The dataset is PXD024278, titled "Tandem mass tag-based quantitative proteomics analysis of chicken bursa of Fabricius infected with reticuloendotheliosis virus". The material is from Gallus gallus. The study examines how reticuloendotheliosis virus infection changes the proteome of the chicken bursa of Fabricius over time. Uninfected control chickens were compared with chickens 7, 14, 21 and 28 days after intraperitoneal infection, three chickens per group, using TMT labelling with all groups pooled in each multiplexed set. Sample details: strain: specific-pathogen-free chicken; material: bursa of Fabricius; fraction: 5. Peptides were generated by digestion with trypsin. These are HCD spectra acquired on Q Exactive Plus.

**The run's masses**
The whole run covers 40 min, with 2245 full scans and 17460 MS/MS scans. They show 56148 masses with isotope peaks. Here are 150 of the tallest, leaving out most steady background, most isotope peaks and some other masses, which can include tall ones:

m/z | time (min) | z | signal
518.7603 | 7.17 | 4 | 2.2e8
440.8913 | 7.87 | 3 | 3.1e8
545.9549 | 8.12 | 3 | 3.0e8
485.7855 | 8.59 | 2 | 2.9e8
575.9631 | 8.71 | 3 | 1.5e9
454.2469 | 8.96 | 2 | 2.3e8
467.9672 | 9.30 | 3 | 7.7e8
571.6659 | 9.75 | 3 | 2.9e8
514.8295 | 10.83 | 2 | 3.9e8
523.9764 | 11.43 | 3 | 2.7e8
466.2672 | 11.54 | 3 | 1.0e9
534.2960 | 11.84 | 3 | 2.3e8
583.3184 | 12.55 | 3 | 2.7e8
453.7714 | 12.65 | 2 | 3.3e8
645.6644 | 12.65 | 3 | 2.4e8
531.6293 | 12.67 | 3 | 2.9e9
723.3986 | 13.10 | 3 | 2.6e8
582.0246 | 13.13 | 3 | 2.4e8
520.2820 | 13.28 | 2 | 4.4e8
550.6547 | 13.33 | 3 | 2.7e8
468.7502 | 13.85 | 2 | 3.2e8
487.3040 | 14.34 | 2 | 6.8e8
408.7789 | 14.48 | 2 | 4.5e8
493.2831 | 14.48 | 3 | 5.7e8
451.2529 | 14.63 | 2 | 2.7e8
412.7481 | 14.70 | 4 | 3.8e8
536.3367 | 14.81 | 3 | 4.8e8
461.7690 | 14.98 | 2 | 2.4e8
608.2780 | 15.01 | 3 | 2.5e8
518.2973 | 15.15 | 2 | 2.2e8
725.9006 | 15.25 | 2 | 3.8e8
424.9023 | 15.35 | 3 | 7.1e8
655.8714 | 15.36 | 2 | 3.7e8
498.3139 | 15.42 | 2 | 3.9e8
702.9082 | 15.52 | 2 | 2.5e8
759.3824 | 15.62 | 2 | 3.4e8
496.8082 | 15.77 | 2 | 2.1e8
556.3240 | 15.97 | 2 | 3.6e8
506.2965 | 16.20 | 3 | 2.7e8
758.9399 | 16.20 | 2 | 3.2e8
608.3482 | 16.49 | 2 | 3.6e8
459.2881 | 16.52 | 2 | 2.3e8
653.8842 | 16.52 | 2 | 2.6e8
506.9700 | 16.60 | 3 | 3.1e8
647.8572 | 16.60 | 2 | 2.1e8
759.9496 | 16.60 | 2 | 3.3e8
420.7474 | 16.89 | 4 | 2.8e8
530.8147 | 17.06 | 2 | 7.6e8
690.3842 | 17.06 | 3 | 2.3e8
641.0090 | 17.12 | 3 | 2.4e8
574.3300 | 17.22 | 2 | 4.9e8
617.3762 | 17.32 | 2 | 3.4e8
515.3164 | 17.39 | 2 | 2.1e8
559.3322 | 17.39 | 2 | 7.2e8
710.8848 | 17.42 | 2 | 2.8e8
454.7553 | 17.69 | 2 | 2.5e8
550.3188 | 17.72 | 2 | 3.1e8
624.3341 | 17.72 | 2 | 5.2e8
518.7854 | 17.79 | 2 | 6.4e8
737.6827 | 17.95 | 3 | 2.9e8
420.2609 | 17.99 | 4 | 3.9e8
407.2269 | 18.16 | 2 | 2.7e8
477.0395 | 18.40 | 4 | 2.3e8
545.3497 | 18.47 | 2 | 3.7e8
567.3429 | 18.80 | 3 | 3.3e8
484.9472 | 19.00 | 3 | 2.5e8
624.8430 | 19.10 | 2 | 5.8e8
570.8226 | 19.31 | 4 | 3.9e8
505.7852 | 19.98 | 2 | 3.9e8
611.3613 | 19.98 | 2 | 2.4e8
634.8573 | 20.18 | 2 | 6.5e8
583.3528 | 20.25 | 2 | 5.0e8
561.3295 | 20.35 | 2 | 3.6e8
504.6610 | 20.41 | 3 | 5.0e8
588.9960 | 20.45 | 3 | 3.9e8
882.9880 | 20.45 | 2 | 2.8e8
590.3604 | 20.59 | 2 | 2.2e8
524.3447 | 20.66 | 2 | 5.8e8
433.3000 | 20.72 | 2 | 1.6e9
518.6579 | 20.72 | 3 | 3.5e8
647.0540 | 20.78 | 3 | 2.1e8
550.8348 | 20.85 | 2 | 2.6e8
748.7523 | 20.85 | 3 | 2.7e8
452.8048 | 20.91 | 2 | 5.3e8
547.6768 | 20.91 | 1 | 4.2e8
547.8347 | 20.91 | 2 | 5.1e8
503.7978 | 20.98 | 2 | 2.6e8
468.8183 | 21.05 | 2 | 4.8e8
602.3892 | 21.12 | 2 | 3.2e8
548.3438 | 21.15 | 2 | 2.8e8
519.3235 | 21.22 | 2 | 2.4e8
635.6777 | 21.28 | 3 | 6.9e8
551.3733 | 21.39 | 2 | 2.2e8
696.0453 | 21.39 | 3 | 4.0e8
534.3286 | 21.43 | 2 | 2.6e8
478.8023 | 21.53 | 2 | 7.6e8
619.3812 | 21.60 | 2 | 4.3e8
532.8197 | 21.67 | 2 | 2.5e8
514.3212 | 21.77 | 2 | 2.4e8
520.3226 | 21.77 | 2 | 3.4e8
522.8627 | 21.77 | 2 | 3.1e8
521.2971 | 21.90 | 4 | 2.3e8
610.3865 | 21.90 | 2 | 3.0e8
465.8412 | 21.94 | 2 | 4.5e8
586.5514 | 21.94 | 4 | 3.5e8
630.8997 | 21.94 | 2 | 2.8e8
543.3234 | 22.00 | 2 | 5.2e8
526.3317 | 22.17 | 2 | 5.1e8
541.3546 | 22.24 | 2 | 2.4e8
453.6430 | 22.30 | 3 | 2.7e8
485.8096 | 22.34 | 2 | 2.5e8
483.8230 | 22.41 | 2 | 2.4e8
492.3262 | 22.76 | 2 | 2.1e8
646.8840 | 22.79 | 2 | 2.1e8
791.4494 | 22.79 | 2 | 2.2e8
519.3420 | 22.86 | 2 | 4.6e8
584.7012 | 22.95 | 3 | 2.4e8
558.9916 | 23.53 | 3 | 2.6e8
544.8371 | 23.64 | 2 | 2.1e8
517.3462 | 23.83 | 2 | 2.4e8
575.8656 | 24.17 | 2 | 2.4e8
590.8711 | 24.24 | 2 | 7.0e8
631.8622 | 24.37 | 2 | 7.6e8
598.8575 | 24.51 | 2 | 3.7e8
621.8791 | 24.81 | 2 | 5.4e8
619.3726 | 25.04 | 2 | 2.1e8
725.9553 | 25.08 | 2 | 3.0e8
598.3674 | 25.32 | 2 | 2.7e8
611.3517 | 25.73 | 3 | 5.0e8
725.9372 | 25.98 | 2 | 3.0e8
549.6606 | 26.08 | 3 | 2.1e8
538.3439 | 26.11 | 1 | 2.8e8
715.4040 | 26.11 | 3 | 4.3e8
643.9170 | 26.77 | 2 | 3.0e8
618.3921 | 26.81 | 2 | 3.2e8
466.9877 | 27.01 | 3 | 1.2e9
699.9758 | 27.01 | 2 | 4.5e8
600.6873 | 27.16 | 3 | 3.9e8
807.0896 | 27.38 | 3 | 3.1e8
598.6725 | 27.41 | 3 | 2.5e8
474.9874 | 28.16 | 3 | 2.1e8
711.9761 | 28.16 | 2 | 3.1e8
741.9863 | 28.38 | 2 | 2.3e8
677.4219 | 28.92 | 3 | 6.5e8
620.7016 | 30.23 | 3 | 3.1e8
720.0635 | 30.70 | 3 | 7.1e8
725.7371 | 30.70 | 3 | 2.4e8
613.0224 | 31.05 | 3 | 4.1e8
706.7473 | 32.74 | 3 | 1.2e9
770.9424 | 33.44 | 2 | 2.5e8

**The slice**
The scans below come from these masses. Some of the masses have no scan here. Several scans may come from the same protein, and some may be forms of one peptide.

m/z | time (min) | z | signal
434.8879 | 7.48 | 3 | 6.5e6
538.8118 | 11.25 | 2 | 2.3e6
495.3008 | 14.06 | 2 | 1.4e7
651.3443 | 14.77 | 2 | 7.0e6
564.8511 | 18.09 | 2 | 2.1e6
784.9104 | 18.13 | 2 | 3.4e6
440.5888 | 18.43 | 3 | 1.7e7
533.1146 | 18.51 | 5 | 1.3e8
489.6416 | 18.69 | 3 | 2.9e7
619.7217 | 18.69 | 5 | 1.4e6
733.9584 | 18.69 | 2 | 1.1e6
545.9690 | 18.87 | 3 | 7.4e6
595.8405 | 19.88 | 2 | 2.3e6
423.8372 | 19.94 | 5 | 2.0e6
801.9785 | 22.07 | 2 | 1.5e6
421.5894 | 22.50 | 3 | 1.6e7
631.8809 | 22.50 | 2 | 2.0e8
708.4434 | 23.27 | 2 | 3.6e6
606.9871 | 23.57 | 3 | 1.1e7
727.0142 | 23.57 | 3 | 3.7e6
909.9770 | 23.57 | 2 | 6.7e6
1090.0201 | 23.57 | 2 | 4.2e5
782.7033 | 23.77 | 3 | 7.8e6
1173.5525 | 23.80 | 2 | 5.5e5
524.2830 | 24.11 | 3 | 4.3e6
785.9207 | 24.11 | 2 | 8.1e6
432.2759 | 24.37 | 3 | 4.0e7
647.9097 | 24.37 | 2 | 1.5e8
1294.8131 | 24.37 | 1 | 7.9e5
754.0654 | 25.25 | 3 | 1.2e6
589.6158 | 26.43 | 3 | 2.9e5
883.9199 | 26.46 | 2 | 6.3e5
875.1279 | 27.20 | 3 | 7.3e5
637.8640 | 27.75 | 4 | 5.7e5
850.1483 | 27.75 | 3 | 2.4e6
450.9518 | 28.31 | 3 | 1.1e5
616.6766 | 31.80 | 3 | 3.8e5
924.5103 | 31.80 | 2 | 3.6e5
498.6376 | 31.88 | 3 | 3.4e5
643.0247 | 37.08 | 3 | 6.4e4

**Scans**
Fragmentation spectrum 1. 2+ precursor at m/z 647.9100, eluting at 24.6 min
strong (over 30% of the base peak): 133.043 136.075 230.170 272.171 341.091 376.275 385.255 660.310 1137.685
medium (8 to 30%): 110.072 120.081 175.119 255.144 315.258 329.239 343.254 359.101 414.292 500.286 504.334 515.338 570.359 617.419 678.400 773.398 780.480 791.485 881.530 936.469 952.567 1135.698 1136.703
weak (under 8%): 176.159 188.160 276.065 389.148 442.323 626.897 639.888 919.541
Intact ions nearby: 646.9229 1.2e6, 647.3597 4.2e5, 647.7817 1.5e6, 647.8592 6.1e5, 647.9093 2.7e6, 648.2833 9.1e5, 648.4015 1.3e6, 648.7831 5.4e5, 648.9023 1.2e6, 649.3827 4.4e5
Matches:
1. [TMT6plex]-LATYLQK[TMT6plex] [99%]
Source protein: Keratin 13 (KRT13, A0A8V0ZK24) (or a close relative)
Assignments: 376.275 = y(1)+, 504.334 = y(2)+, 617.419 = y(3)+, 780.480 = y(4)+, 881.530 = y(5)+, 952.567 = y(6)+, 343.254 = b(1)+, 414.292 = b(2)+, 515.338 = b(3)+, 678.400 = b(4)+, 791.485 = b(5)+, 919.541 = b(6)+, 315.258 = a(1)+, 136.075 = imm(Y), 230.170 = whole tag

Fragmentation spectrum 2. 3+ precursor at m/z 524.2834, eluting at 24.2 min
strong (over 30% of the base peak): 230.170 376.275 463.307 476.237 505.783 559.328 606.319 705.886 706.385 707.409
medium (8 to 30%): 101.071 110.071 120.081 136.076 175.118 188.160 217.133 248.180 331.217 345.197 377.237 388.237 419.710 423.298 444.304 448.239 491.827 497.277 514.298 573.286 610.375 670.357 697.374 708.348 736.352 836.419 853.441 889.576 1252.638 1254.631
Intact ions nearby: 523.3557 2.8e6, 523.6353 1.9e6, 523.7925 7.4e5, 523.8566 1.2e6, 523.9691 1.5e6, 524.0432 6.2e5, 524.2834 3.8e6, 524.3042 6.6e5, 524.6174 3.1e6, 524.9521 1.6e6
Matches:
1. [TMT6plex]-DMPYQPFSK[TMT6plex] [99%]
Source protein: Eukaryotic translation initiation factor 3 subunit D (EIF3D, F1NCE1)
Assignments: 376.275 = y(1)+, 463.307 = y(2)+, 610.375 = y(3)+, 345.197 = b(1)+, 476.237 = b(2)+, 573.286 = b(3)+, 736.352 = b(4)+, 448.239 = a(2)+, 101.071 = imm(Q), 120.081 = imm(F), 136.076 = imm(Y), 230.170 = whole tag

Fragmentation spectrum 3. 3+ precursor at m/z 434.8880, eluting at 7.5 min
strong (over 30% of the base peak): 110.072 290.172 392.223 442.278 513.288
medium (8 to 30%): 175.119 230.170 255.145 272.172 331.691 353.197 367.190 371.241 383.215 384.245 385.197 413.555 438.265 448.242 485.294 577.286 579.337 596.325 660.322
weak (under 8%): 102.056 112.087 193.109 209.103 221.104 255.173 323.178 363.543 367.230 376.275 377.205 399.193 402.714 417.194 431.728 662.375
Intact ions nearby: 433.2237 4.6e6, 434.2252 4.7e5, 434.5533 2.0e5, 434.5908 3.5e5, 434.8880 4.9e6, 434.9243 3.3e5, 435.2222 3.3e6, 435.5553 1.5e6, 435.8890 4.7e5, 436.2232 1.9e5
Matches:
1. [TMT6plex]-M[Oxidation]AEM[Oxidation]HAVPR [99%]
Source protein: Dihydropyrimidinase like 3 (DPYSL3, A0A1D5PZ51)
Assignments: 175.119 = y(1)+, 272.172 = y(2)+, 371.241 = y(3)+, 442.278 = y(4)+, 579.337 = y(5)+, 290.172 = y(5)++, 377.205 = b(1)+, 448.242 = b(2)+, 577.286 = b(3)+, 255.145 = y(2)-NH3+, 662.375 = y(6)-CH4SO+, 384.245 = b(2)-CH4SO+, 513.288 = b(3)-CH4SO+, 660.322 = b(4)-CH4SO+, 413.555 = precursor-CH4SO+++, 209.103 = int HA, 102.056 = imm(E), 110.072 = imm(H), 112.087 = imm(R-NH3), 230.170 = whole tag

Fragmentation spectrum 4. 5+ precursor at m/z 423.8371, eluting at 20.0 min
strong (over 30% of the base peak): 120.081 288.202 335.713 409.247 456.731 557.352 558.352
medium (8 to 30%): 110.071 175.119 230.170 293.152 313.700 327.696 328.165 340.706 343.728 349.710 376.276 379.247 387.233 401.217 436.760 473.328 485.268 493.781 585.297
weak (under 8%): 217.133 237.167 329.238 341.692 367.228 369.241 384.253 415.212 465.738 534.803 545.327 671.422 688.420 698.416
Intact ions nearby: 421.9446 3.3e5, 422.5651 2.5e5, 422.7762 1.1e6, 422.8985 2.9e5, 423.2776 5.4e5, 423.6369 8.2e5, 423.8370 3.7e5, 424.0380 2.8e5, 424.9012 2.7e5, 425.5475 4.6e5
Matches: unknown

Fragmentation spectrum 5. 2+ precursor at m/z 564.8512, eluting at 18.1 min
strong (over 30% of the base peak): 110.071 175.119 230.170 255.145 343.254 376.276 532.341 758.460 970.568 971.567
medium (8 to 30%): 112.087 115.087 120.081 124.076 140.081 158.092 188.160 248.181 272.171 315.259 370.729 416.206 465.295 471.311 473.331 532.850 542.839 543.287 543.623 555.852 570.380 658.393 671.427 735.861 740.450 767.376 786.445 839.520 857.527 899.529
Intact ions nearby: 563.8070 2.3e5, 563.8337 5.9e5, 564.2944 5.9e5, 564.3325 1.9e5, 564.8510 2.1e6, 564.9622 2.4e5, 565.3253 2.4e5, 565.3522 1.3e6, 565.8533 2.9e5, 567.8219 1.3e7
Matches:
1. [TMT6plex]-LQVTSVPR [99%]
Source protein: Cytoskeleton associated protein 2 like (CKAP2L, A0A8V0Z799)
Assignments: 175.119 = y(1)+, 272.171 = y(2)+, 658.393 = y(6)+, 786.445 = y(7)+, 343.254 = b(1)+, 471.311 = b(2)+, 570.380 = b(3)+, 671.427 = b(4)+, 758.460 = b(5)+, 857.527 = b(6)+, 158.092 = y(1)-NH3+, 255.145 = y(2)-NH3+, 740.450 = b(5)-H2O+, 839.520 = b(6)-H2O+, 315.259 = a(1)+, 112.087 = imm(R-NH3), 230.170 = whole tag

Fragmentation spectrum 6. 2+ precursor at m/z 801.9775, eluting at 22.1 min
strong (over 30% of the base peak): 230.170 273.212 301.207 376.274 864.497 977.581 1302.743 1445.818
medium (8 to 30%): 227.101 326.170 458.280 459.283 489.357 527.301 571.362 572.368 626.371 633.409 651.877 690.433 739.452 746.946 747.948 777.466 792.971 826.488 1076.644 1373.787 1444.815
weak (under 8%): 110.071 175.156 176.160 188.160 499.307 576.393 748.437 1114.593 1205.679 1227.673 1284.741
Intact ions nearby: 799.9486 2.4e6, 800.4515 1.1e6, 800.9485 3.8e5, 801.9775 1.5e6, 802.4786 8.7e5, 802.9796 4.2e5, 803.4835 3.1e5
Matches:
1. [TMT6plex]-APEVLSSGGSLK[TMT6plex] [99%]
Source protein: CDKN1A interacting zinc finger protein 1 (CIZ1, A0A8V1AJK6)
Assignments: 376.274 = y(1)+, 489.357 = y(2)+, 576.393 = y(3)+, 633.409 = y(4)+, 690.433 = y(5)+, 777.466 = y(6)+, 864.497 = y(7)+, 977.581 = y(8)+, 1076.644 = y(9)+, 1205.679 = y(10)+, 1302.743 = y(11)+, 651.877 = y(11)++, 301.207 = b(1)+, 527.301 = b(3)+, 626.371 = b(4)+, 739.452 = b(5)+, 826.488 = b(6)+, 1114.593 = b(10)+, 1227.673 = b(11)+, 1284.741 = y(11)-H2O+, 273.212 = a(1)+, 499.307 = a(3)+, 792.971 = precursor-H2O++, 227.101 = int PE, 326.170 = int PEV, 230.170 = whole tag

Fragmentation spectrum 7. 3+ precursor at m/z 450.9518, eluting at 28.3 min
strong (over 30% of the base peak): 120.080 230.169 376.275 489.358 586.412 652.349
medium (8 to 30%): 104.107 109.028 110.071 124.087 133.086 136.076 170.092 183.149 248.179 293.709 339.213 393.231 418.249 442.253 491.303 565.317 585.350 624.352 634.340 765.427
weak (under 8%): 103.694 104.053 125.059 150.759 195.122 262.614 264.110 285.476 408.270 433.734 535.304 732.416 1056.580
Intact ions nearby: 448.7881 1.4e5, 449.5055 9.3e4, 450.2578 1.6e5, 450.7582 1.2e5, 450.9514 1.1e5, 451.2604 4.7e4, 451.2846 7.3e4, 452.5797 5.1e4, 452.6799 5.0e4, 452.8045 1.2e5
Matches:
1. [TMT6plex]-TSFSLPLK[TMT6plex] [95%]
Source protein: SEL1L family member 3 (SEL1L3, A0A8V0YF92)
Assignments: 376.275 = y(1)+, 489.358 = y(2)+, 586.412 = y(3)+, 293.709 = y(3)++, 418.249 = b(2)+, 565.317 = b(3)+, 652.349 = b(4)+, 765.427 = b(5)+, 634.340 = b(4)-H2O+, 624.352 = a(4)+, 120.080 = imm(F), 230.169 = whole tag

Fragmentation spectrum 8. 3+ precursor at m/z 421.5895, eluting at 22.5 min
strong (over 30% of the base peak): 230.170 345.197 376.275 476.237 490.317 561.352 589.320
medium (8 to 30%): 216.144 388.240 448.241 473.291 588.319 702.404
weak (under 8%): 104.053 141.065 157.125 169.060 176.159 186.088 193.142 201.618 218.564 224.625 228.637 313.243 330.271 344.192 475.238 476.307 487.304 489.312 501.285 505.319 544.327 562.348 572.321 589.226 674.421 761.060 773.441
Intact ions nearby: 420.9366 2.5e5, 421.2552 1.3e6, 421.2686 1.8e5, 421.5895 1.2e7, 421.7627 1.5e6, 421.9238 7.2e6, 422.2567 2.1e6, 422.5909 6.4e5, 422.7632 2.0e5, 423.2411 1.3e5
Matches:
1. [TMT6plex]-DMLLANK[TMT6plex] [99%]
Source protein: Large ribosomal subunit protein uL10 (RPLP0, P47826)
Assignments: 376.275 = y(1)+, 490.317 = y(2)+, 561.352 = y(3)+, 345.197 = b(1)+, 476.237 = b(2)+, 589.320 = b(3)+, 702.404 = b(4)+, 773.441 = b(5)+, 473.291 = y(2)-NH3+, 544.327 = y(3)-NH3+, 448.241 = a(2)+, 186.088 = int AN, 104.053 = imm(M), 230.170 = whole tag

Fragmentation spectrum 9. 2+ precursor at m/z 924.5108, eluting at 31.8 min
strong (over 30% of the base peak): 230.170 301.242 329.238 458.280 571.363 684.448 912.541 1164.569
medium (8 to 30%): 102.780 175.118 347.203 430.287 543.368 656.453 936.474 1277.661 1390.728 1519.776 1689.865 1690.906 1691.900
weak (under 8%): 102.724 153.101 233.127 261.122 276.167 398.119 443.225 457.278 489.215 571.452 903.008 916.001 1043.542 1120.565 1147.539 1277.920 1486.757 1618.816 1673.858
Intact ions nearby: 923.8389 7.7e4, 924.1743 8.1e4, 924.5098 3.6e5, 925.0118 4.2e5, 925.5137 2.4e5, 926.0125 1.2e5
Matches:
1. [TMT6plex]-VEIIPMPYVTEATR [99%]
Source protein: Hexosyltransferase (CHPF2, A0A1L1RW56)
Assignments: 175.118 = y(1)+, 276.167 = y(2)+, 347.203 = y(3)+, 936.474 = y(8)+, 1164.569 = y(10)+, 1277.661 = y(11)+, 1390.728 = y(12)+, 1519.776 = y(13)+, 329.238 = b(1)+, 458.280 = b(2)+, 571.363 = b(3)+, 684.448 = b(4)+, 912.541 = b(6)+, 1147.539 = y(10)-NH3+, 301.242 = a(1)+, 430.287 = a(2)+, 543.368 = a(3)+, 656.453 = a(4)+, 916.001 = precursor-NH3++, 233.127 = int PY-CO, 261.122 = int PY, 489.215 = int PMPY, 230.170 = whole tag

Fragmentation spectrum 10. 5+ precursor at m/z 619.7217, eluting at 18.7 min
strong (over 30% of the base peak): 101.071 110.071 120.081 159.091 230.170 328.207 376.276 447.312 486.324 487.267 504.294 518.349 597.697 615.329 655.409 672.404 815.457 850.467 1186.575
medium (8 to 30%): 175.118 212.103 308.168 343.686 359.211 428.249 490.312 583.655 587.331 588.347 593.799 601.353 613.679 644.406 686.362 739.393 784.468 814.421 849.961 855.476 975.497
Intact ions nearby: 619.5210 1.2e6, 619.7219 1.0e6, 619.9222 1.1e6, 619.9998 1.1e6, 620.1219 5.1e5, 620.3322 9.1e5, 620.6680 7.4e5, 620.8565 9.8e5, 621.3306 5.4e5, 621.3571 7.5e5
Matches:
1. [TMT6plex]-Q[Deamidated]LLETQDSHLM[Oxidation]IFFSPTTASAAGRAR [30%]
Source protein: Keratin 13 (KRT13, A0A8V0ZK24) (or a close relative), if the peptide is right
Assignments: 175.118 = y(1)+, 601.353 = y(6)+, 359.211 = b(1)+, 815.457 = b(5)+, 975.497 = b(14)++, 101.071 = imm(Q), 110.071 = imm(H), 120.081 = imm(F), 230.170 = whole tag

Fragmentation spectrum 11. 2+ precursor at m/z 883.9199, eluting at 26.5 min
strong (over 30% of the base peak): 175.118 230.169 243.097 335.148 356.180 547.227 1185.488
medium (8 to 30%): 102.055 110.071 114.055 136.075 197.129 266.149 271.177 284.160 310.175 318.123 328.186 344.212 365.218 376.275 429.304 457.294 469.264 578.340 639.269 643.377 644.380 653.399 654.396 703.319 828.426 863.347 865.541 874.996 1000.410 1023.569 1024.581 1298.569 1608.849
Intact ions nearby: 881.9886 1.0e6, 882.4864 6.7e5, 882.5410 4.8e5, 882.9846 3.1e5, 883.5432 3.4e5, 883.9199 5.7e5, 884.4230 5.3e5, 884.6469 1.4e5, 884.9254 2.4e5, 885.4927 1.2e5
Matches:
1. [Acetyl]-AELLLGQHC[Carbamidomethyl]GVPDC[Carbamidomethyl]R [99%]
Source protein: Zinc finger AN1-type containing 1 (ZFAND1, A0A1D5PDC2)
Assignments: 175.118 = y(1)+, 335.148 = y(2)+, 547.227 = y(4)+, 703.319 = y(6)+, 863.347 = y(7)+, 1000.410 = y(8)+, 1185.488 = y(10)+, 1298.569 = y(11)+, 114.055 = b(1)+, 243.097 = b(2)+, 356.180 = b(3)+, 469.264 = b(4)+, 318.123 = y(2)-NH3+, 328.186 = a(3)+, 197.129 = int VP, 102.055 = imm(E), 110.071 = imm(H)

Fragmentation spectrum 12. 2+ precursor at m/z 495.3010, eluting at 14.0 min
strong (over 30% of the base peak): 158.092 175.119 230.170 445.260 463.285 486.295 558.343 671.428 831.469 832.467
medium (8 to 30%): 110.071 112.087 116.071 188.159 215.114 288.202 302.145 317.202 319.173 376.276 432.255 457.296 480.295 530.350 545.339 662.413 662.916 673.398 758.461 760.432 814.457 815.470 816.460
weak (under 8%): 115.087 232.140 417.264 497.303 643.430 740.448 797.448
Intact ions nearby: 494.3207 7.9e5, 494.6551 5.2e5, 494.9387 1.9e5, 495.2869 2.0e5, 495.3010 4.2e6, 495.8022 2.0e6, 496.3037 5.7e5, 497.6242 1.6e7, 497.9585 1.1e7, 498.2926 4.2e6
Matches:
1. [TMT6plex]-SQLLSGR [99%]
Source protein: Arylsulfatase B (ARSB, A0A8V0YLN5)
Assignments: 175.119 = y(1)+, 232.140 = y(2)+, 319.173 = y(3)+, 432.255 = y(4)+, 545.339 = y(5)+, 673.398 = y(6)+, 317.202 = b(1)+, 445.260 = b(2)+, 558.343 = b(3)+, 671.428 = b(4)+, 758.461 = b(5)+, 158.092 = y(1)-NH3+, 215.114 = y(2)-NH3+, 302.145 = y(3)-NH3+, 740.448 = b(5)-H2O+, 417.264 = a(2)+, 530.350 = a(3)+, 643.430 = a(4)+, 486.295 = precursor-H2O++, 112.087 = imm(R-NH3), 230.170 = whole tag

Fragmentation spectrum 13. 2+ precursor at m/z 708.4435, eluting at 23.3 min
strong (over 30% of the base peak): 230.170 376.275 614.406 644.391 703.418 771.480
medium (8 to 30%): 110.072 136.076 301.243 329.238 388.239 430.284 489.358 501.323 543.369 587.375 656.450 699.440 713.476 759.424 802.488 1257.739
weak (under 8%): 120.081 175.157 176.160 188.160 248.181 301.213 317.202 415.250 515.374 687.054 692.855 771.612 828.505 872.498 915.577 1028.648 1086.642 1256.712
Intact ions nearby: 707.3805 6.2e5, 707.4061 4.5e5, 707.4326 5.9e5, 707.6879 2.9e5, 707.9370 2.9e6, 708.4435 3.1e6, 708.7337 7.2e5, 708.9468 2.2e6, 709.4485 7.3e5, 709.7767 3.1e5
Matches:
1. [TMT6plex]-SAILVPTEK[TMT6plex] [90%]
Source protein: Microtubule-associated protein (MAP2, A0A8V0YHA8)
Assignments: 376.275 = y(1)+, 703.418 = y(4)+, 802.488 = y(5)+, 915.577 = y(6)+, 1028.648 = y(7)+, 317.202 = b(1)+, 388.239 = b(2)+, 501.323 = b(3)+, 614.406 = b(4)+, 713.476 = b(5)+, 699.440 = precursor-H2O++, 230.170 = whole tag

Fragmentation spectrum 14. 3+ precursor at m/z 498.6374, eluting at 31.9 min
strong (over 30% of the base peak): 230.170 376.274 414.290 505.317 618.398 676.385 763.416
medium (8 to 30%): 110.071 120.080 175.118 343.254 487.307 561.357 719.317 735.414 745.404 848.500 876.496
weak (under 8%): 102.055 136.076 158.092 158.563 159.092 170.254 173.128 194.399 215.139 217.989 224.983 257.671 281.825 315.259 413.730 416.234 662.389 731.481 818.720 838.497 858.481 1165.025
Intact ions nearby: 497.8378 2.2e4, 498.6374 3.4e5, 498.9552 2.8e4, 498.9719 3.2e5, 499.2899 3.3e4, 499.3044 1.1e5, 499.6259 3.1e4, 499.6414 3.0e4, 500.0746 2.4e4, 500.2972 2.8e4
Matches:
1. [TMT6plex]-IEQYLLEK[TMT6plex] [98%]
Source protein: Myosin VIIA (MYO7A, A0A8V0XEN9)
Assignments: 376.274 = y(1)+, 505.317 = y(2)+, 618.398 = y(3)+, 731.481 = y(4)+, 343.254 = b(1)+, 763.416 = b(4)+, 876.496 = b(5)+, 487.307 = y(2)-H2O+, 745.404 = b(4)-H2O+, 858.481 = b(5)-H2O+, 315.259 = a(1)+, 848.500 = a(5)+, 102.055 = imm(E), 136.076 = imm(Y), 230.170 = whole tag

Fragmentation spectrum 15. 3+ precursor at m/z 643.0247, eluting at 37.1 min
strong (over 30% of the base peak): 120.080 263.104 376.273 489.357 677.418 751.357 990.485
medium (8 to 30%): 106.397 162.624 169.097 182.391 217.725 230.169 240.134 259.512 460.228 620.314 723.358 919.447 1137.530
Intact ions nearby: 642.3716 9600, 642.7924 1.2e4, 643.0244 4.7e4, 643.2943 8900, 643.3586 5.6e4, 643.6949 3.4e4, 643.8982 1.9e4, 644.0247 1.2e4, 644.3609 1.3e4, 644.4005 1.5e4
Matches:
1. [TMT6plex]-FENMPAAFIGMLK[TMT6plex] [99%]
Source protein: Prostaglandin reductase 1 (PTGR1, A0A8V0XV85)
Assignments: 376.273 = y(1)+, 489.357 = y(2)+, 677.418 = y(4)+, 620.314 = b(3)+, 751.357 = b(4)+, 919.447 = b(6)+, 990.485 = b(7)+, 169.097 = int PA, 240.134 = int PAA, 120.080 = imm(F), 230.169 = whole tag

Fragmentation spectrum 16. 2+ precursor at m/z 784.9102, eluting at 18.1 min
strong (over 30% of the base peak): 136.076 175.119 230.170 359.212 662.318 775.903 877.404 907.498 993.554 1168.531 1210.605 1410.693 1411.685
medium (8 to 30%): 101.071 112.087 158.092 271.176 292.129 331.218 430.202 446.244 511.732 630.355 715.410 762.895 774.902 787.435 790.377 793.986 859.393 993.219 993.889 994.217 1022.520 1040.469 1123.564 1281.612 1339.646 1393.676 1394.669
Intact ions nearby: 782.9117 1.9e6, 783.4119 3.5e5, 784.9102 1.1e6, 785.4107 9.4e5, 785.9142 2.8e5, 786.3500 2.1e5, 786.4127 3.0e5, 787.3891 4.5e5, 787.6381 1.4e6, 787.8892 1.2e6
Matches:
1. [TMT6plex]-ESTDQSYQLLR [99%]
Source protein: F-box protein 21 (FBXO21, A0A8V0X7T4)
Assignments: 175.119 = y(1)+, 907.498 = y(7)+, 1022.520 = y(8)+, 1123.564 = y(9)+, 1210.605 = y(10)+, 359.212 = b(1)+, 446.244 = b(2)+, 662.318 = b(4)+, 790.377 = b(5)+, 877.404 = b(6)+, 1040.469 = b(7)+, 1168.531 = b(8)+, 1281.612 = b(9)+, 158.092 = y(1)-NH3+, 271.176 = y(2)-NH3+, 859.393 = b(6)-H2O+, 331.218 = a(1)+, 775.903 = precursor-H2O++, 292.129 = int YQ, 101.071 = imm(Q), 112.087 = imm(R-NH3), 136.076 = imm(Y), 230.170 = whole tag

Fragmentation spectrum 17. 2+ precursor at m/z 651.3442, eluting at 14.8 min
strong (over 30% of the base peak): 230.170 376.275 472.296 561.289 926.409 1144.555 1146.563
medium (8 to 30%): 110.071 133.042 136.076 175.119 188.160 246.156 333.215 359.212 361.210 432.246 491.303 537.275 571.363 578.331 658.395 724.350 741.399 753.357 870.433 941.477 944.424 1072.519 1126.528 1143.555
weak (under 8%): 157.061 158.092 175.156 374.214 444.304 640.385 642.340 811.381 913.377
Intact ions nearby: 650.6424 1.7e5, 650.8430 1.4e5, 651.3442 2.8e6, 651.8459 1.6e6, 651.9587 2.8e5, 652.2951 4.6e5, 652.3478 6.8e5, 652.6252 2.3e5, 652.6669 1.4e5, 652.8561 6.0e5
Matches:
1. [TMT6plex]-MAEYSDK[TMT6plex] [99%]
Source protein: Complement C3 (A0A8V0X8L8)
Assignments: 376.275 = y(1)+, 491.303 = y(2)+, 578.331 = y(3)+, 741.399 = y(4)+, 870.433 = y(5)+, 941.477 = y(6)+, 361.210 = b(1)+, 432.246 = b(2)+, 561.289 = b(3)+, 724.350 = b(4)+, 811.381 = b(5)+, 926.409 = b(6)+, 333.215 = a(1)+, 642.340 = precursor-H2O++, 136.076 = imm(Y), 230.170 = whole tag

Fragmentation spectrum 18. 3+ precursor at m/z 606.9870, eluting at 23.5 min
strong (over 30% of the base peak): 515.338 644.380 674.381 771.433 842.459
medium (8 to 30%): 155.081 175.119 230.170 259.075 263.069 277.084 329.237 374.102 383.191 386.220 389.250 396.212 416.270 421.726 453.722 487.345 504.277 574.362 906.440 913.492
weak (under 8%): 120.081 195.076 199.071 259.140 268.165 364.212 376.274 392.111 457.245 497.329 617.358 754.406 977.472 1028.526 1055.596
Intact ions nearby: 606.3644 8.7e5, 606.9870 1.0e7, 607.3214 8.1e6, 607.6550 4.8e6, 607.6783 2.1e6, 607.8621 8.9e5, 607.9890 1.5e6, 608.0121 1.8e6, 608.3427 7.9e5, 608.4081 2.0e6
Matches:
1. [TMT6plex]-VSVEM[Oxidation]DAAPGIDLTR [99%]
Source protein: Keratin 13 (KRT13, A0A8V0ZK24) (or a close relative)
Assignments: 175.119 = y(1)+, 389.250 = y(3)+, 504.277 = y(4)+, 617.358 = y(5)+, 674.381 = y(6)+, 771.433 = y(7)+, 386.220 = y(7)++, 1028.526 = y(10)+, 329.237 = b(1)+, 416.270 = b(2)+, 515.338 = b(3)+, 644.380 = b(4)+, 906.440 = b(6)+, 977.472 = b(7)+, 259.140 = y(2)-NH3+, 754.406 = y(7)-NH3+, 497.329 = b(3)-H2O+, 487.345 = a(3)+, 155.081 = int PG, 259.075 = int EM[Oxidation]-H2O, 263.069 = int M[Oxidation]D, 268.165 = int PGI, 277.084 = int EM[Oxidation], 374.102 = int EM[Oxidation]D-H2O, 383.191 = int PGID, 392.111 = int EM[Oxidation]D, 230.170 = whole tag

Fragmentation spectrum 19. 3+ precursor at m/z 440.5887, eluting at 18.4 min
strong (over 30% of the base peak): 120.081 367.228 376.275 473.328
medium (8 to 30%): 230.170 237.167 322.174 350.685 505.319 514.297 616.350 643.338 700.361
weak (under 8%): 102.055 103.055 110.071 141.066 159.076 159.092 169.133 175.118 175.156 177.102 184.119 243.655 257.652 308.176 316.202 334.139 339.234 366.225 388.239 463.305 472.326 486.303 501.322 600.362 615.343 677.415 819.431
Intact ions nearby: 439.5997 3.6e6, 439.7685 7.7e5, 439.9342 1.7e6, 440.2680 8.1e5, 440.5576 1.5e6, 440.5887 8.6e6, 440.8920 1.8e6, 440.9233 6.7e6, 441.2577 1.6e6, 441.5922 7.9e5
Matches:
1. [TMT6plex]-HFEGFPK[TMT6plex] [95%]
Source protein: Prostaglandin reductase 1 (PTGR1, A0A8V0XV85)
Assignments: 376.275 = y(1)+, 473.328 = y(2)+, 237.167 = y(2)++, 677.415 = y(4)+, 367.228 = b(1)+, 184.119 = b(1)++, 514.297 = b(2)+, 257.652 = b(2)++, 643.338 = b(3)+, 322.174 = b(3)++, 700.361 = b(4)+, 350.685 = b(4)++, 339.234 = a(1)+, 486.303 = a(2)+, 615.343 = a(3)+, 334.139 = int FEG, 102.055 = imm(E), 110.071 = imm(H), 120.081 = imm(F), 230.170 = whole tag

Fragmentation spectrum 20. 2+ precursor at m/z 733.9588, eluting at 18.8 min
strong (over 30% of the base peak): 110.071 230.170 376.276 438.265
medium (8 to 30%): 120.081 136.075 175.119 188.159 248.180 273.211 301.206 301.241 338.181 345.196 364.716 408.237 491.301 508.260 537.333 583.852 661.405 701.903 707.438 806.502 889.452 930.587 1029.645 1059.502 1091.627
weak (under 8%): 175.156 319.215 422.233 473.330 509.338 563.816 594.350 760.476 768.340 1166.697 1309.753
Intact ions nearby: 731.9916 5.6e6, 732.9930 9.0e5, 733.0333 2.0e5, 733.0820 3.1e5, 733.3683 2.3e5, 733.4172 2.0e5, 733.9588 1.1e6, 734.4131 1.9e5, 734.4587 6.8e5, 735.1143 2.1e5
Matches:
1. [TMT6plex]-AHVGLVAVDK[TMT6plex] [99%]
Source protein: Complement C3 (A0A8V0X8L8)
Assignments: 376.276 = y(1)+, 491.301 = y(2)+, 661.405 = y(4)+, 760.476 = y(5)+, 930.587 = y(7)+, 1029.645 = y(8)+, 1166.697 = y(9)+, 583.852 = y(9)++, 301.206 = b(1)+, 438.265 = b(2)+, 537.333 = b(3)+, 594.350 = b(4)+, 707.438 = b(5)+, 806.502 = b(6)+, 1091.627 = b(9)+, 273.211 = a(1)+, 509.338 = a(3)+, 110.071 = imm(H), 230.170 = whole tag

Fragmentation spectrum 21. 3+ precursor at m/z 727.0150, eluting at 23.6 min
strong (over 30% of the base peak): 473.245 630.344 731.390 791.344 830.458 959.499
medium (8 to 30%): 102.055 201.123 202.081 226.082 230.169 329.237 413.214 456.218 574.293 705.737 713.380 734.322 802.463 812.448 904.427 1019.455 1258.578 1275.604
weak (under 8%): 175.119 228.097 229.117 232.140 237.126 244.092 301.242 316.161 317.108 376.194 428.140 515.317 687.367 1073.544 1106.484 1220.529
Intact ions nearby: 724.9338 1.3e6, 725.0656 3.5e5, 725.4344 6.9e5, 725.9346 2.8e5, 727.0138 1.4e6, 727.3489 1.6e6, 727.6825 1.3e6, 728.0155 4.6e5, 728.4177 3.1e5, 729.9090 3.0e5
Matches:
1. [TMT6plex]-VWDTVENSDIGC[Carbamidomethyl]TPGSGR [99%]
Source protein: Complement C3 (A0A8V0X8L8)
Assignments: 175.119 = y(1)+, 232.140 = y(2)+, 376.194 = y(4)+, 473.245 = y(5)+, 237.126 = y(5)++, 574.293 = y(6)+, 734.322 = y(7)+, 791.344 = y(8)+, 904.427 = y(9)+, 1019.455 = y(10)+, 1106.484 = y(11)+, 1220.529 = y(12)+, 329.237 = b(1)+, 515.317 = b(2)+, 630.344 = b(3)+, 731.390 = b(4)+, 830.458 = b(5)+, 959.499 = b(6)+, 1073.544 = b(7)+, 1275.604 = b(9)+, 456.218 = y(5)-NH3+, 713.380 = b(4)-H2O+, 812.448 = b(5)-H2O+, 1258.578 = b(9)-NH3+, 301.242 = a(1)+, 802.463 = a(5)+, 201.123 = int TV, 202.081 = int NS, 226.082 = int EN-H2O, 229.117 = int VE, 244.092 = int EN, 317.108 = int NSD, 102.055 = imm(E), 230.169 = whole tag

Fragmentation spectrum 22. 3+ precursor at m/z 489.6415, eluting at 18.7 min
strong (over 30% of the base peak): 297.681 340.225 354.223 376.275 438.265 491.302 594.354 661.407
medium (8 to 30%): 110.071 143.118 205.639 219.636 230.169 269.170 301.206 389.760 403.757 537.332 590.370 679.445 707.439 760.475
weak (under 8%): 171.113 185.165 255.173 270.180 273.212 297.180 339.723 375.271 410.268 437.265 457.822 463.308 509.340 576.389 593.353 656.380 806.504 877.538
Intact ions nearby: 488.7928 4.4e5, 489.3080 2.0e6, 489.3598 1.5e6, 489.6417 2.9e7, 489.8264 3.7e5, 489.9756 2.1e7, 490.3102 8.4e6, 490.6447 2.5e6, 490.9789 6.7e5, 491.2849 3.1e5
The same neutral mass as scan 20, at another charge and at about the same time. Recurring here: scan 20's b(3)+, b(4)+, b(5)+, b(6)+, y(1)+, y(2)+, y(4)+ and y(5)+.
Matches:
1. [TMT6plex]-AHVGLVAVDK[TMT6plex] [99%]
Source protein: Complement C3 (A0A8V0X8L8)
Assignments: 376.275 = y(1)+, 491.302 = y(2)+, 590.370 = y(3)+, 661.407 = y(4)+, 760.475 = y(5)+, 301.206 = b(1)+, 438.265 = b(2)+, 219.636 = b(2)++, 537.332 = b(3)+, 269.170 = b(3)++, 594.354 = b(4)+, 297.681 = b(4)++, 707.439 = b(5)+, 354.223 = b(5)++, 806.504 = b(6)+, 403.757 = b(6)++, 877.538 = b(7)+, 273.212 = a(1)+, 410.268 = a(2)+, 509.340 = a(3)+, 679.445 = a(5)+, 143.118 = int GL-CO, 171.113 = int GL, 270.180 = int VGL, 110.071 = imm(H), 230.169 = whole tag

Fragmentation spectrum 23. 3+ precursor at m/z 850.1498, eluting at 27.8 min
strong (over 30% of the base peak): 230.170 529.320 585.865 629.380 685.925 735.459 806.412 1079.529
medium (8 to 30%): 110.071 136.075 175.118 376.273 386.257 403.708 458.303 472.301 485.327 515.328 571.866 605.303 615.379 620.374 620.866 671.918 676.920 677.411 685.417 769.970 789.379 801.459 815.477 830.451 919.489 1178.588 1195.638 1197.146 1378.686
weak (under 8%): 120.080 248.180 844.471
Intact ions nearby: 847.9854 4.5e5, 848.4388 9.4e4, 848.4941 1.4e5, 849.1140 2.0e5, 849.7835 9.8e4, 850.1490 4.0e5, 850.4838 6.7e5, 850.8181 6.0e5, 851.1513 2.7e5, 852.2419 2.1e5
Matches:
1. [TMT6plex]-VK[TMT6plex]QENLSIVC[Carbamidomethyl]IPTSFQAR [99%]
Source protein: Ribose-5-phosphate isomerase (RPIA, A0A8V0YXX3)
Assignments: 175.118 = y(1)+, 806.412 = y(7)+, 403.708 = y(7)++, 919.489 = y(8)+, 1079.529 = y(9)+, 1178.588 = y(10)+, 472.301 = b(4)++, 529.320 = b(5)++, 585.865 = b(6)++, 629.380 = b(7)++, 685.925 = b(8)++, 735.459 = b(9)++, 815.477 = b(10)++, 789.379 = y(7)-NH3+, 620.374 = b(7)-H2O++, 620.866 = b(7)-NH3++, 676.920 = b(8)-H2O++, 677.411 = b(8)-NH3++, 844.471 = precursor-NH3+++, 120.080 = imm(F), 230.170 = whole tag

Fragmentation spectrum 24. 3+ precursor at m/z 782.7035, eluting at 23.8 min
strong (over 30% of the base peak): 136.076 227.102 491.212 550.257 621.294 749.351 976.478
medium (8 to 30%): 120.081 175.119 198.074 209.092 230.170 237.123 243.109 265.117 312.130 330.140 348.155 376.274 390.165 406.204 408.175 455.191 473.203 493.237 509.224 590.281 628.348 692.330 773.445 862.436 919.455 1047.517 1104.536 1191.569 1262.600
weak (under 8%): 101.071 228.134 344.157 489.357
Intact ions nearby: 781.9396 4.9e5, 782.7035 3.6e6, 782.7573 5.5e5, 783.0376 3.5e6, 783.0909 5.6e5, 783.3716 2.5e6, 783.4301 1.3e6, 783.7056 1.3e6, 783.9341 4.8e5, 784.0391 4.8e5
Matches:
1. [Acetyl]-TTYTVQNSFASGAGGLGAAGSGSSR [99%]
Source protein: Keratin 13 (KRT13, A0A8V0ZK24) (or a close relative)
Assignments: 175.119 = y(1)+, 406.204 = y(4)+, 493.237 = y(5)+, 550.257 = y(6)+, 621.294 = y(7)+, 692.330 = y(8)+, 749.351 = y(9)+, 862.436 = y(10)+, 919.455 = y(11)+, 976.478 = y(12)+, 1047.517 = y(13)+, 1104.536 = y(14)+, 1191.569 = y(15)+, 1262.600 = y(16)+, 408.175 = b(3)+, 509.224 = b(4)+, 227.102 = b(2)-H2O+, 390.165 = b(3)-H2O+, 491.212 = b(4)-H2O+, 590.281 = b(5)-H2O+, 228.134 = int VQ, 237.123 = int TY-CO, 243.109 = int QN, 265.117 = int TY, 312.130 = int QNS-H2O, 330.140 = int QNS, 101.071 = imm(Q), 120.081 = imm(F), 136.076 = imm(Y)

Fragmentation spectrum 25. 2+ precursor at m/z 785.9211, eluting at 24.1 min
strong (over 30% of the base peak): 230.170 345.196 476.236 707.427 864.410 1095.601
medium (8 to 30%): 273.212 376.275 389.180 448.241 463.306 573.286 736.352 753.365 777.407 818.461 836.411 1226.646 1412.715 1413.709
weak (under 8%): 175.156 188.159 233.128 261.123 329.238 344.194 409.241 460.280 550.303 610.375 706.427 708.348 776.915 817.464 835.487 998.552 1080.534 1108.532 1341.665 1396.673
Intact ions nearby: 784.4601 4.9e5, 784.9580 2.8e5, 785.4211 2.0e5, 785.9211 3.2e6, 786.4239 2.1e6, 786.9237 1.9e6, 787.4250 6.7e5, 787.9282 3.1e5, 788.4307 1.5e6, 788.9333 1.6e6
Same neutral mass as scan 2, at another charge and at about the same time. The peaks in common include scan 2's b(1)+, b(2)+, b(3)+, b(4)+, y(1)+, y(2)+ and y(3)+.
Matches:
1. [TMT6plex]-DMPYQPFSK[TMT6plex] [99%]
Source protein: Eukaryotic translation initiation factor 3 subunit D (EIF3D, F1NCE1)
Assignments: 376.275 = y(1)+, 463.306 = y(2)+, 610.375 = y(3)+, 707.427 = y(4)+, 835.487 = y(5)+, 998.552 = y(6)+, 1095.601 = y(7)+, 1226.646 = y(8)+, 345.196 = b(1)+, 476.236 = b(2)+, 573.286 = b(3)+, 736.352 = b(4)+, 864.410 = b(5)+, 1108.532 = b(7)+, 818.461 = y(5)-NH3+, 409.241 = y(5)-H2O++, 448.241 = a(2)+, 836.411 = a(5)+, 1080.534 = a(7)+, 776.915 = precursor-H2O++, 777.407 = precursor-NH3++, 233.128 = int PY-CO, 261.123 = int PY, 389.180 = int PYQ, 230.170 = whole tag

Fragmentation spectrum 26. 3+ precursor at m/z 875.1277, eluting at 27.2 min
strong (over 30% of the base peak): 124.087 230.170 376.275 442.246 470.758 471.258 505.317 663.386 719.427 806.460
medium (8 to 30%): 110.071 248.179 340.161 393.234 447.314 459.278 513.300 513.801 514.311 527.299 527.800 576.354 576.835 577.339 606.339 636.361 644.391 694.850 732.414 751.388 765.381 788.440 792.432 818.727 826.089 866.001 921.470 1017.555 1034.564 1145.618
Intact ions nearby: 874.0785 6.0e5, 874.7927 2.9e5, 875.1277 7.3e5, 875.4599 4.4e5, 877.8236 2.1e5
Matches:
1. [TMT6plex]-TQFLSPNQNESLLEESAEK[TMT6plex] picked at isotope +1 [99%]
Source protein: AP-3 complex subunit beta (AP3B2, A0A8V1A0I5)
Assignments: 376.275 = y(1)+, 505.317 = y(2)+, 576.354 = y(3)+, 663.386 = y(4)+, 792.432 = y(5)+, 921.470 = y(6)+, 1034.564 = y(7)+, 459.278 = b(2)+, 606.339 = b(3)+, 719.427 = b(4)+, 806.460 = b(5)+, 1017.555 = b(7)+, 1145.618 = b(8)+, 442.246 = b(2)-NH3+, 340.161 = int PNQ, 230.170 = whole tag

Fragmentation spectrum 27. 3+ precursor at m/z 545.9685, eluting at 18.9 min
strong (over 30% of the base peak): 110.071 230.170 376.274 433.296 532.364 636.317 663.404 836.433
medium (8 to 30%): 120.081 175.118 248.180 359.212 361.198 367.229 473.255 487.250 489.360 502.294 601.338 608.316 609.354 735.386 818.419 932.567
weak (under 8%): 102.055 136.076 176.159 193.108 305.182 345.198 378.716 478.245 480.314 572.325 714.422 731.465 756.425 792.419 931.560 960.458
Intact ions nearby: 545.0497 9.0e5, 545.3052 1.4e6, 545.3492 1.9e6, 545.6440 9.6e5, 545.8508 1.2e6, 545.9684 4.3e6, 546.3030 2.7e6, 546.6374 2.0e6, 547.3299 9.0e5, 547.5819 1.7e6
Matches:
1. [TMT6plex]-DAGYVTHMVGK[TMT6plex] [99%]
Source protein: Arylsulfatase B (ARSB, A0A8V0YLN5)
Assignments: 376.274 = y(1)+, 433.296 = y(2)+, 532.364 = y(3)+, 663.404 = y(4)+, 345.198 = b(1)+, 473.255 = b(3)+, 636.317 = b(4)+, 735.386 = b(5)+, 836.433 = b(6)+, 487.250 = b(7)++, 818.419 = b(6)-H2O+, 478.245 = b(7)-H2O++, 110.071 = imm(H), 136.076 = imm(Y), 230.170 = whole tag

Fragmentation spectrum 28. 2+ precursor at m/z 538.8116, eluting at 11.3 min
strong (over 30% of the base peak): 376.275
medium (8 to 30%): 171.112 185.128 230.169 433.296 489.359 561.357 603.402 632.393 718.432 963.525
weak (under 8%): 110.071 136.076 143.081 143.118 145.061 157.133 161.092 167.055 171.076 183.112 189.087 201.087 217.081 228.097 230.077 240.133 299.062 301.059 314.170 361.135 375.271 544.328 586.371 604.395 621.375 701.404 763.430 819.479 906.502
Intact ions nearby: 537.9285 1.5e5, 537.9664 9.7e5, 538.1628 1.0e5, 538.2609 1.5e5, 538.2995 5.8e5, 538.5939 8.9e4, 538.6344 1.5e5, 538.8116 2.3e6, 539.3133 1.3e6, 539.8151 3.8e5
Matches:
1. IGSTDNIK[TMT6plex] [99%]
Source protein: Microtubule-associated protein (MAP2, A0A8V0YHA8)
Assignments: 376.275 = y(1)+, 489.359 = y(2)+, 603.402 = y(3)+, 718.432 = y(4)+, 819.479 = y(5)+, 906.502 = y(6)+, 963.525 = y(7)+, 171.112 = b(2)+, 586.371 = y(3)-NH3+, 701.404 = y(4)-NH3+, 240.133 = b(3)-H2O+, 143.118 = a(2)+, 145.061 = int GS, 161.092 = int ST-CO, 171.076 = int ST-H2O, 189.087 = int ST, 217.081 = int TD, 230.077 = int DN, 361.135 = int GSTD, 230.169 = whole tag

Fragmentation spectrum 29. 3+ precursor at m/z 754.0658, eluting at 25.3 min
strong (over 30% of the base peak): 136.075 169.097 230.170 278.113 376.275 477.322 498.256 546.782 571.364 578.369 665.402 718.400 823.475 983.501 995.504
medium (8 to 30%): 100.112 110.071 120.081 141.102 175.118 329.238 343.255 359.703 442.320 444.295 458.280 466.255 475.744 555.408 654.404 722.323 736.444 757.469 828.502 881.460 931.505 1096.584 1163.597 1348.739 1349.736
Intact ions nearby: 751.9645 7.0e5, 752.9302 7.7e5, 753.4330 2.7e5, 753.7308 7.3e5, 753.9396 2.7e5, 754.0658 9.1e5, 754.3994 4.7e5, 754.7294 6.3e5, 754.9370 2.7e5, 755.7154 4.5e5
Matches:
1. [TMT6plex]-VELM[Oxidation]YNPALC[Carbamidomethyl]SASTTK[TMT6plex] picked at isotope +1 [99%]
Source protein: Complement C3 (A0A8V0X8L8)
Assignments: 376.275 = y(1)+, 477.322 = y(2)+, 578.369 = y(3)+, 665.402 = y(4)+, 736.444 = y(5)+, 823.475 = y(6)+, 983.501 = y(7)+, 1096.584 = y(8)+, 329.238 = b(1)+, 458.280 = b(2)+, 571.364 = b(3)+, 718.400 = b(4)+, 881.460 = b(5)+, 995.504 = b(6)+, 1163.597 = b(8)+, 654.404 = b(4)-CH4SO+, 931.505 = b(6)-CH4SO+, 141.102 = int PA-CO, 169.097 = int PA, 278.113 = int YN, 136.075 = imm(Y), 230.170 = whole tag

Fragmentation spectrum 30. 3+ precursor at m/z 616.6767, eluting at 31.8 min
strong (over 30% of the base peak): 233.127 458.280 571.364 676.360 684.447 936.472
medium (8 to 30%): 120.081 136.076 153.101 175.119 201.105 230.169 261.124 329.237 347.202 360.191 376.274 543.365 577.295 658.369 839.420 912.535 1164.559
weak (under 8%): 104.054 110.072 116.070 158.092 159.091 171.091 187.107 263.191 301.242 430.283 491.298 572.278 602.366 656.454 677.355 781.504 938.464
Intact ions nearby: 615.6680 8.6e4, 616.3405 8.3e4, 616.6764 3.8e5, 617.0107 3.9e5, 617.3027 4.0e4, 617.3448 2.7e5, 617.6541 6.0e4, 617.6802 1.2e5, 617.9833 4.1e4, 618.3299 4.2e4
The same neutral mass as scan 9, in a different charge state and at about the same time. The peaks in common include that scan's b(2)+, b(3)+, b(4)+, b(6)+, y(1)+, y(3)+, y(8)+ and y(10)+.
Matches:
1. [TMT6plex]-VEIIPMPYVTEATR [99%]
Source protein: Hexosyltransferase (CHPF2, A0A1L1RW56)
Assignments: 175.119 = y(1)+, 347.202 = y(3)+, 577.295 = y(5)+, 676.360 = y(6)+, 839.420 = y(7)+, 936.472 = y(8)+, 1164.559 = y(10)+, 329.237 = b(1)+, 458.280 = b(2)+, 571.364 = b(3)+, 684.447 = b(4)+, 781.504 = b(5)+, 912.535 = b(6)+, 158.092 = y(1)-NH3+, 301.242 = a(1)+, 430.283 = a(2)+, 543.365 = a(3)+, 656.454 = a(4)+, 233.127 = int PY-CO, 261.124 = int PY, 360.191 = int PYV, 104.054 = imm(M), 136.076 = imm(Y), 230.169 = whole tag

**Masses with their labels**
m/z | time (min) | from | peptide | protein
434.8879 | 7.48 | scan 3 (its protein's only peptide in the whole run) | [TMT6plex]-M[Oxidation]AEM[Oxidation]HAVPR | DPYSL3 (rests on one peptide)
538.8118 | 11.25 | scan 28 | IGSTDNIK[TMT6plex] | MAP2
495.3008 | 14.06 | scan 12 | [TMT6plex]-SQLLSGR | ARSB
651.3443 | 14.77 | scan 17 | [TMT6plex]-MAEYSDK[TMT6plex] | Complement C3 (A0A8V0X8L8)
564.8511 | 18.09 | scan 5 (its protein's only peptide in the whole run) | [TMT6plex]-LQVTSVPR | CKAP2L (rests on one peptide)
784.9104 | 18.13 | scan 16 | [TMT6plex]-ESTDQSYQLLR | FBXO21
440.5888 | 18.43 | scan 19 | [TMT6plex]-HFEGFPK[TMT6plex] | PTGR1
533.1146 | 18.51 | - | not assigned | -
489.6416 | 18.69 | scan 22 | [TMT6plex]-AHVGLVAVDK[TMT6plex] | Complement C3 (A0A8V0X8L8)
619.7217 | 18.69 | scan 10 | [TMT6plex]-Q[Deamidated]LLETQDSHLM[Oxidation]IFFSPTTASAAGRAR (only a guess) | KRT13 (or a close relative), if the peptide is right
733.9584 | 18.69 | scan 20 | [TMT6plex]-AHVGLVAVDK[TMT6plex] | Complement C3 (A0A8V0X8L8)
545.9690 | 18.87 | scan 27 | [TMT6plex]-DAGYVTHMVGK[TMT6plex] | ARSB
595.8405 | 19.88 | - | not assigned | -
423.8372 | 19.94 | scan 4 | not assigned | -
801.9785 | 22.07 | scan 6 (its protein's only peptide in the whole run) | [TMT6plex]-APEVLSSGGSLK[TMT6plex] | CIZ1 (rests on one peptide)
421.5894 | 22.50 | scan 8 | [TMT6plex]-DMLLANK[TMT6plex] | RPLP0
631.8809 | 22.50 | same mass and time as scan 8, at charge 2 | [TMT6plex]-DMLLANK[TMT6plex] | RPLP0
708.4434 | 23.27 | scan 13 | [TMT6plex]-SAILVPTEK[TMT6plex] | MAP2
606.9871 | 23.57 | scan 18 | [TMT6plex]-VSVEM[Oxidation]DAAPGIDLTR | KRT13 (or a close relative)
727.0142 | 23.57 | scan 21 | [TMT6plex]-VWDTVENSDIGC[Carbamidomethyl]TPGSGR | Complement C3 (A0A8V0X8L8)
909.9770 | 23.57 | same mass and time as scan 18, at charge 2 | [TMT6plex]-VSVEM[Oxidation]DAAPGIDLTR | KRT13 (or a close relative)
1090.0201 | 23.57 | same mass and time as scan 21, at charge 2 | [TMT6plex]-VWDTVENSDIGC[Carbamidomethyl]TPGSGR | Complement C3 (A0A8V0X8L8)
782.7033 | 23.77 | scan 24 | [Acetyl]-TTYTVQNSFASGAGGLGAAGSGSSR | KRT13 (or a close relative)
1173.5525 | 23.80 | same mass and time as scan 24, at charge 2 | [Acetyl]-TTYTVQNSFASGAGGLGAAGSGSSR | KRT13 (or a close relative)
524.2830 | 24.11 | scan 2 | [TMT6plex]-DMPYQPFSK[TMT6plex] | EIF3D
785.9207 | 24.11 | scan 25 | [TMT6plex]-DMPYQPFSK[TMT6plex] | EIF3D
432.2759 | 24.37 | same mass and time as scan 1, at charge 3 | [TMT6plex]-LATYLQK[TMT6plex] | KRT13 (or a close relative)
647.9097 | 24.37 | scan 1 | [TMT6plex]-LATYLQK[TMT6plex] | KRT13 (or a close relative)
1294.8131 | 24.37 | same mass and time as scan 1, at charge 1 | [TMT6plex]-LATYLQK[TMT6plex] | KRT13 (or a close relative)
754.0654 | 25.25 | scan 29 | [TMT6plex]-VELM[Oxidation]YNPALC[Carbamidomethyl]SASTTK[TMT6plex] picked at isotope +1 | Complement C3 (A0A8V0X8L8)
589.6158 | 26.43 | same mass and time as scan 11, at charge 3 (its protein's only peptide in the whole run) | [Acetyl]-AELLLGQHC[Carbamidomethyl]GVPDC[Carbamidomethyl]R | ZFAND1 (rests on one peptide)
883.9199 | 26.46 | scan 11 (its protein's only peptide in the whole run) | [Acetyl]-AELLLGQHC[Carbamidomethyl]GVPDC[Carbamidomethyl]R | ZFAND1 (rests on one peptide)
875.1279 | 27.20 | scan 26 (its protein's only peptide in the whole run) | [TMT6plex]-TQFLSPNQNESLLEESAEK[TMT6plex] picked at isotope +1 | AP3B2 (rests on one peptide)
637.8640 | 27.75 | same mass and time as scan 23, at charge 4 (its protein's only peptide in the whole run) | [TMT6plex]-VK[TMT6plex]QENLSIVC[Carbamidomethyl]IPTSFQAR | RPIA (rests on one peptide)
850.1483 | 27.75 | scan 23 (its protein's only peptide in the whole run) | [TMT6plex]-VK[TMT6plex]QENLSIVC[Carbamidomethyl]IPTSFQAR | RPIA (rests on one peptide)
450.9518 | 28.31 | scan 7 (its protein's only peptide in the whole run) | [TMT6plex]-TSFSLPLK[TMT6plex] | SEL1L3 (rests on one peptide)
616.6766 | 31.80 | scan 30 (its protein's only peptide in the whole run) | [TMT6plex]-VEIIPMPYVTEATR | CHPF2 (rests on one peptide)
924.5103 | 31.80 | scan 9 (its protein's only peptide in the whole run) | [TMT6plex]-VEIIPMPYVTEATR | CHPF2 (rests on one peptide)
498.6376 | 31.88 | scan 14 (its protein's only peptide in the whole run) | [TMT6plex]-IEQYLLEK[TMT6plex] | MYO7A (rests on one peptide)
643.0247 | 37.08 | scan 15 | [TMT6plex]-FENMPAAFIGMLK[TMT6plex] | PTGR1

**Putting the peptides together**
- Scans 1, 18 and 24: 3 peptides of Keratin 13 (KRT13, A0A8V0ZK24). These scans cover residues 2-26, 130-136 and 273-287 of its 465 residues. Scan 10 may belong here too.
- Scans 12 and 27: 2 peptides of Arylsulfatase B (ARSB, A0A8V0YLN5). These scans cover residues 75-81 and 114-124 of its 514 residues.
- Scans 13 and 28: 2 peptides of Microtubule-associated protein (MAP2, A0A8V0YHA8). These scans cover residues 1746-1754 and 1789-1796 of its 1939 residues.
- Scans 15 and 19: 2 peptides of Prostaglandin reductase 1 (PTGR1, A0A8V0XV85). These scans cover residues 60-66 and 354-366 of its 377 residues.
- Scans 17, 20, 21, 22 and 29: 4 peptides of Complement C3 (A0A8V0X8L8). These scans cover residues 781-790, 805-822, 872-878 and 1053-1068 of its 1850 residues.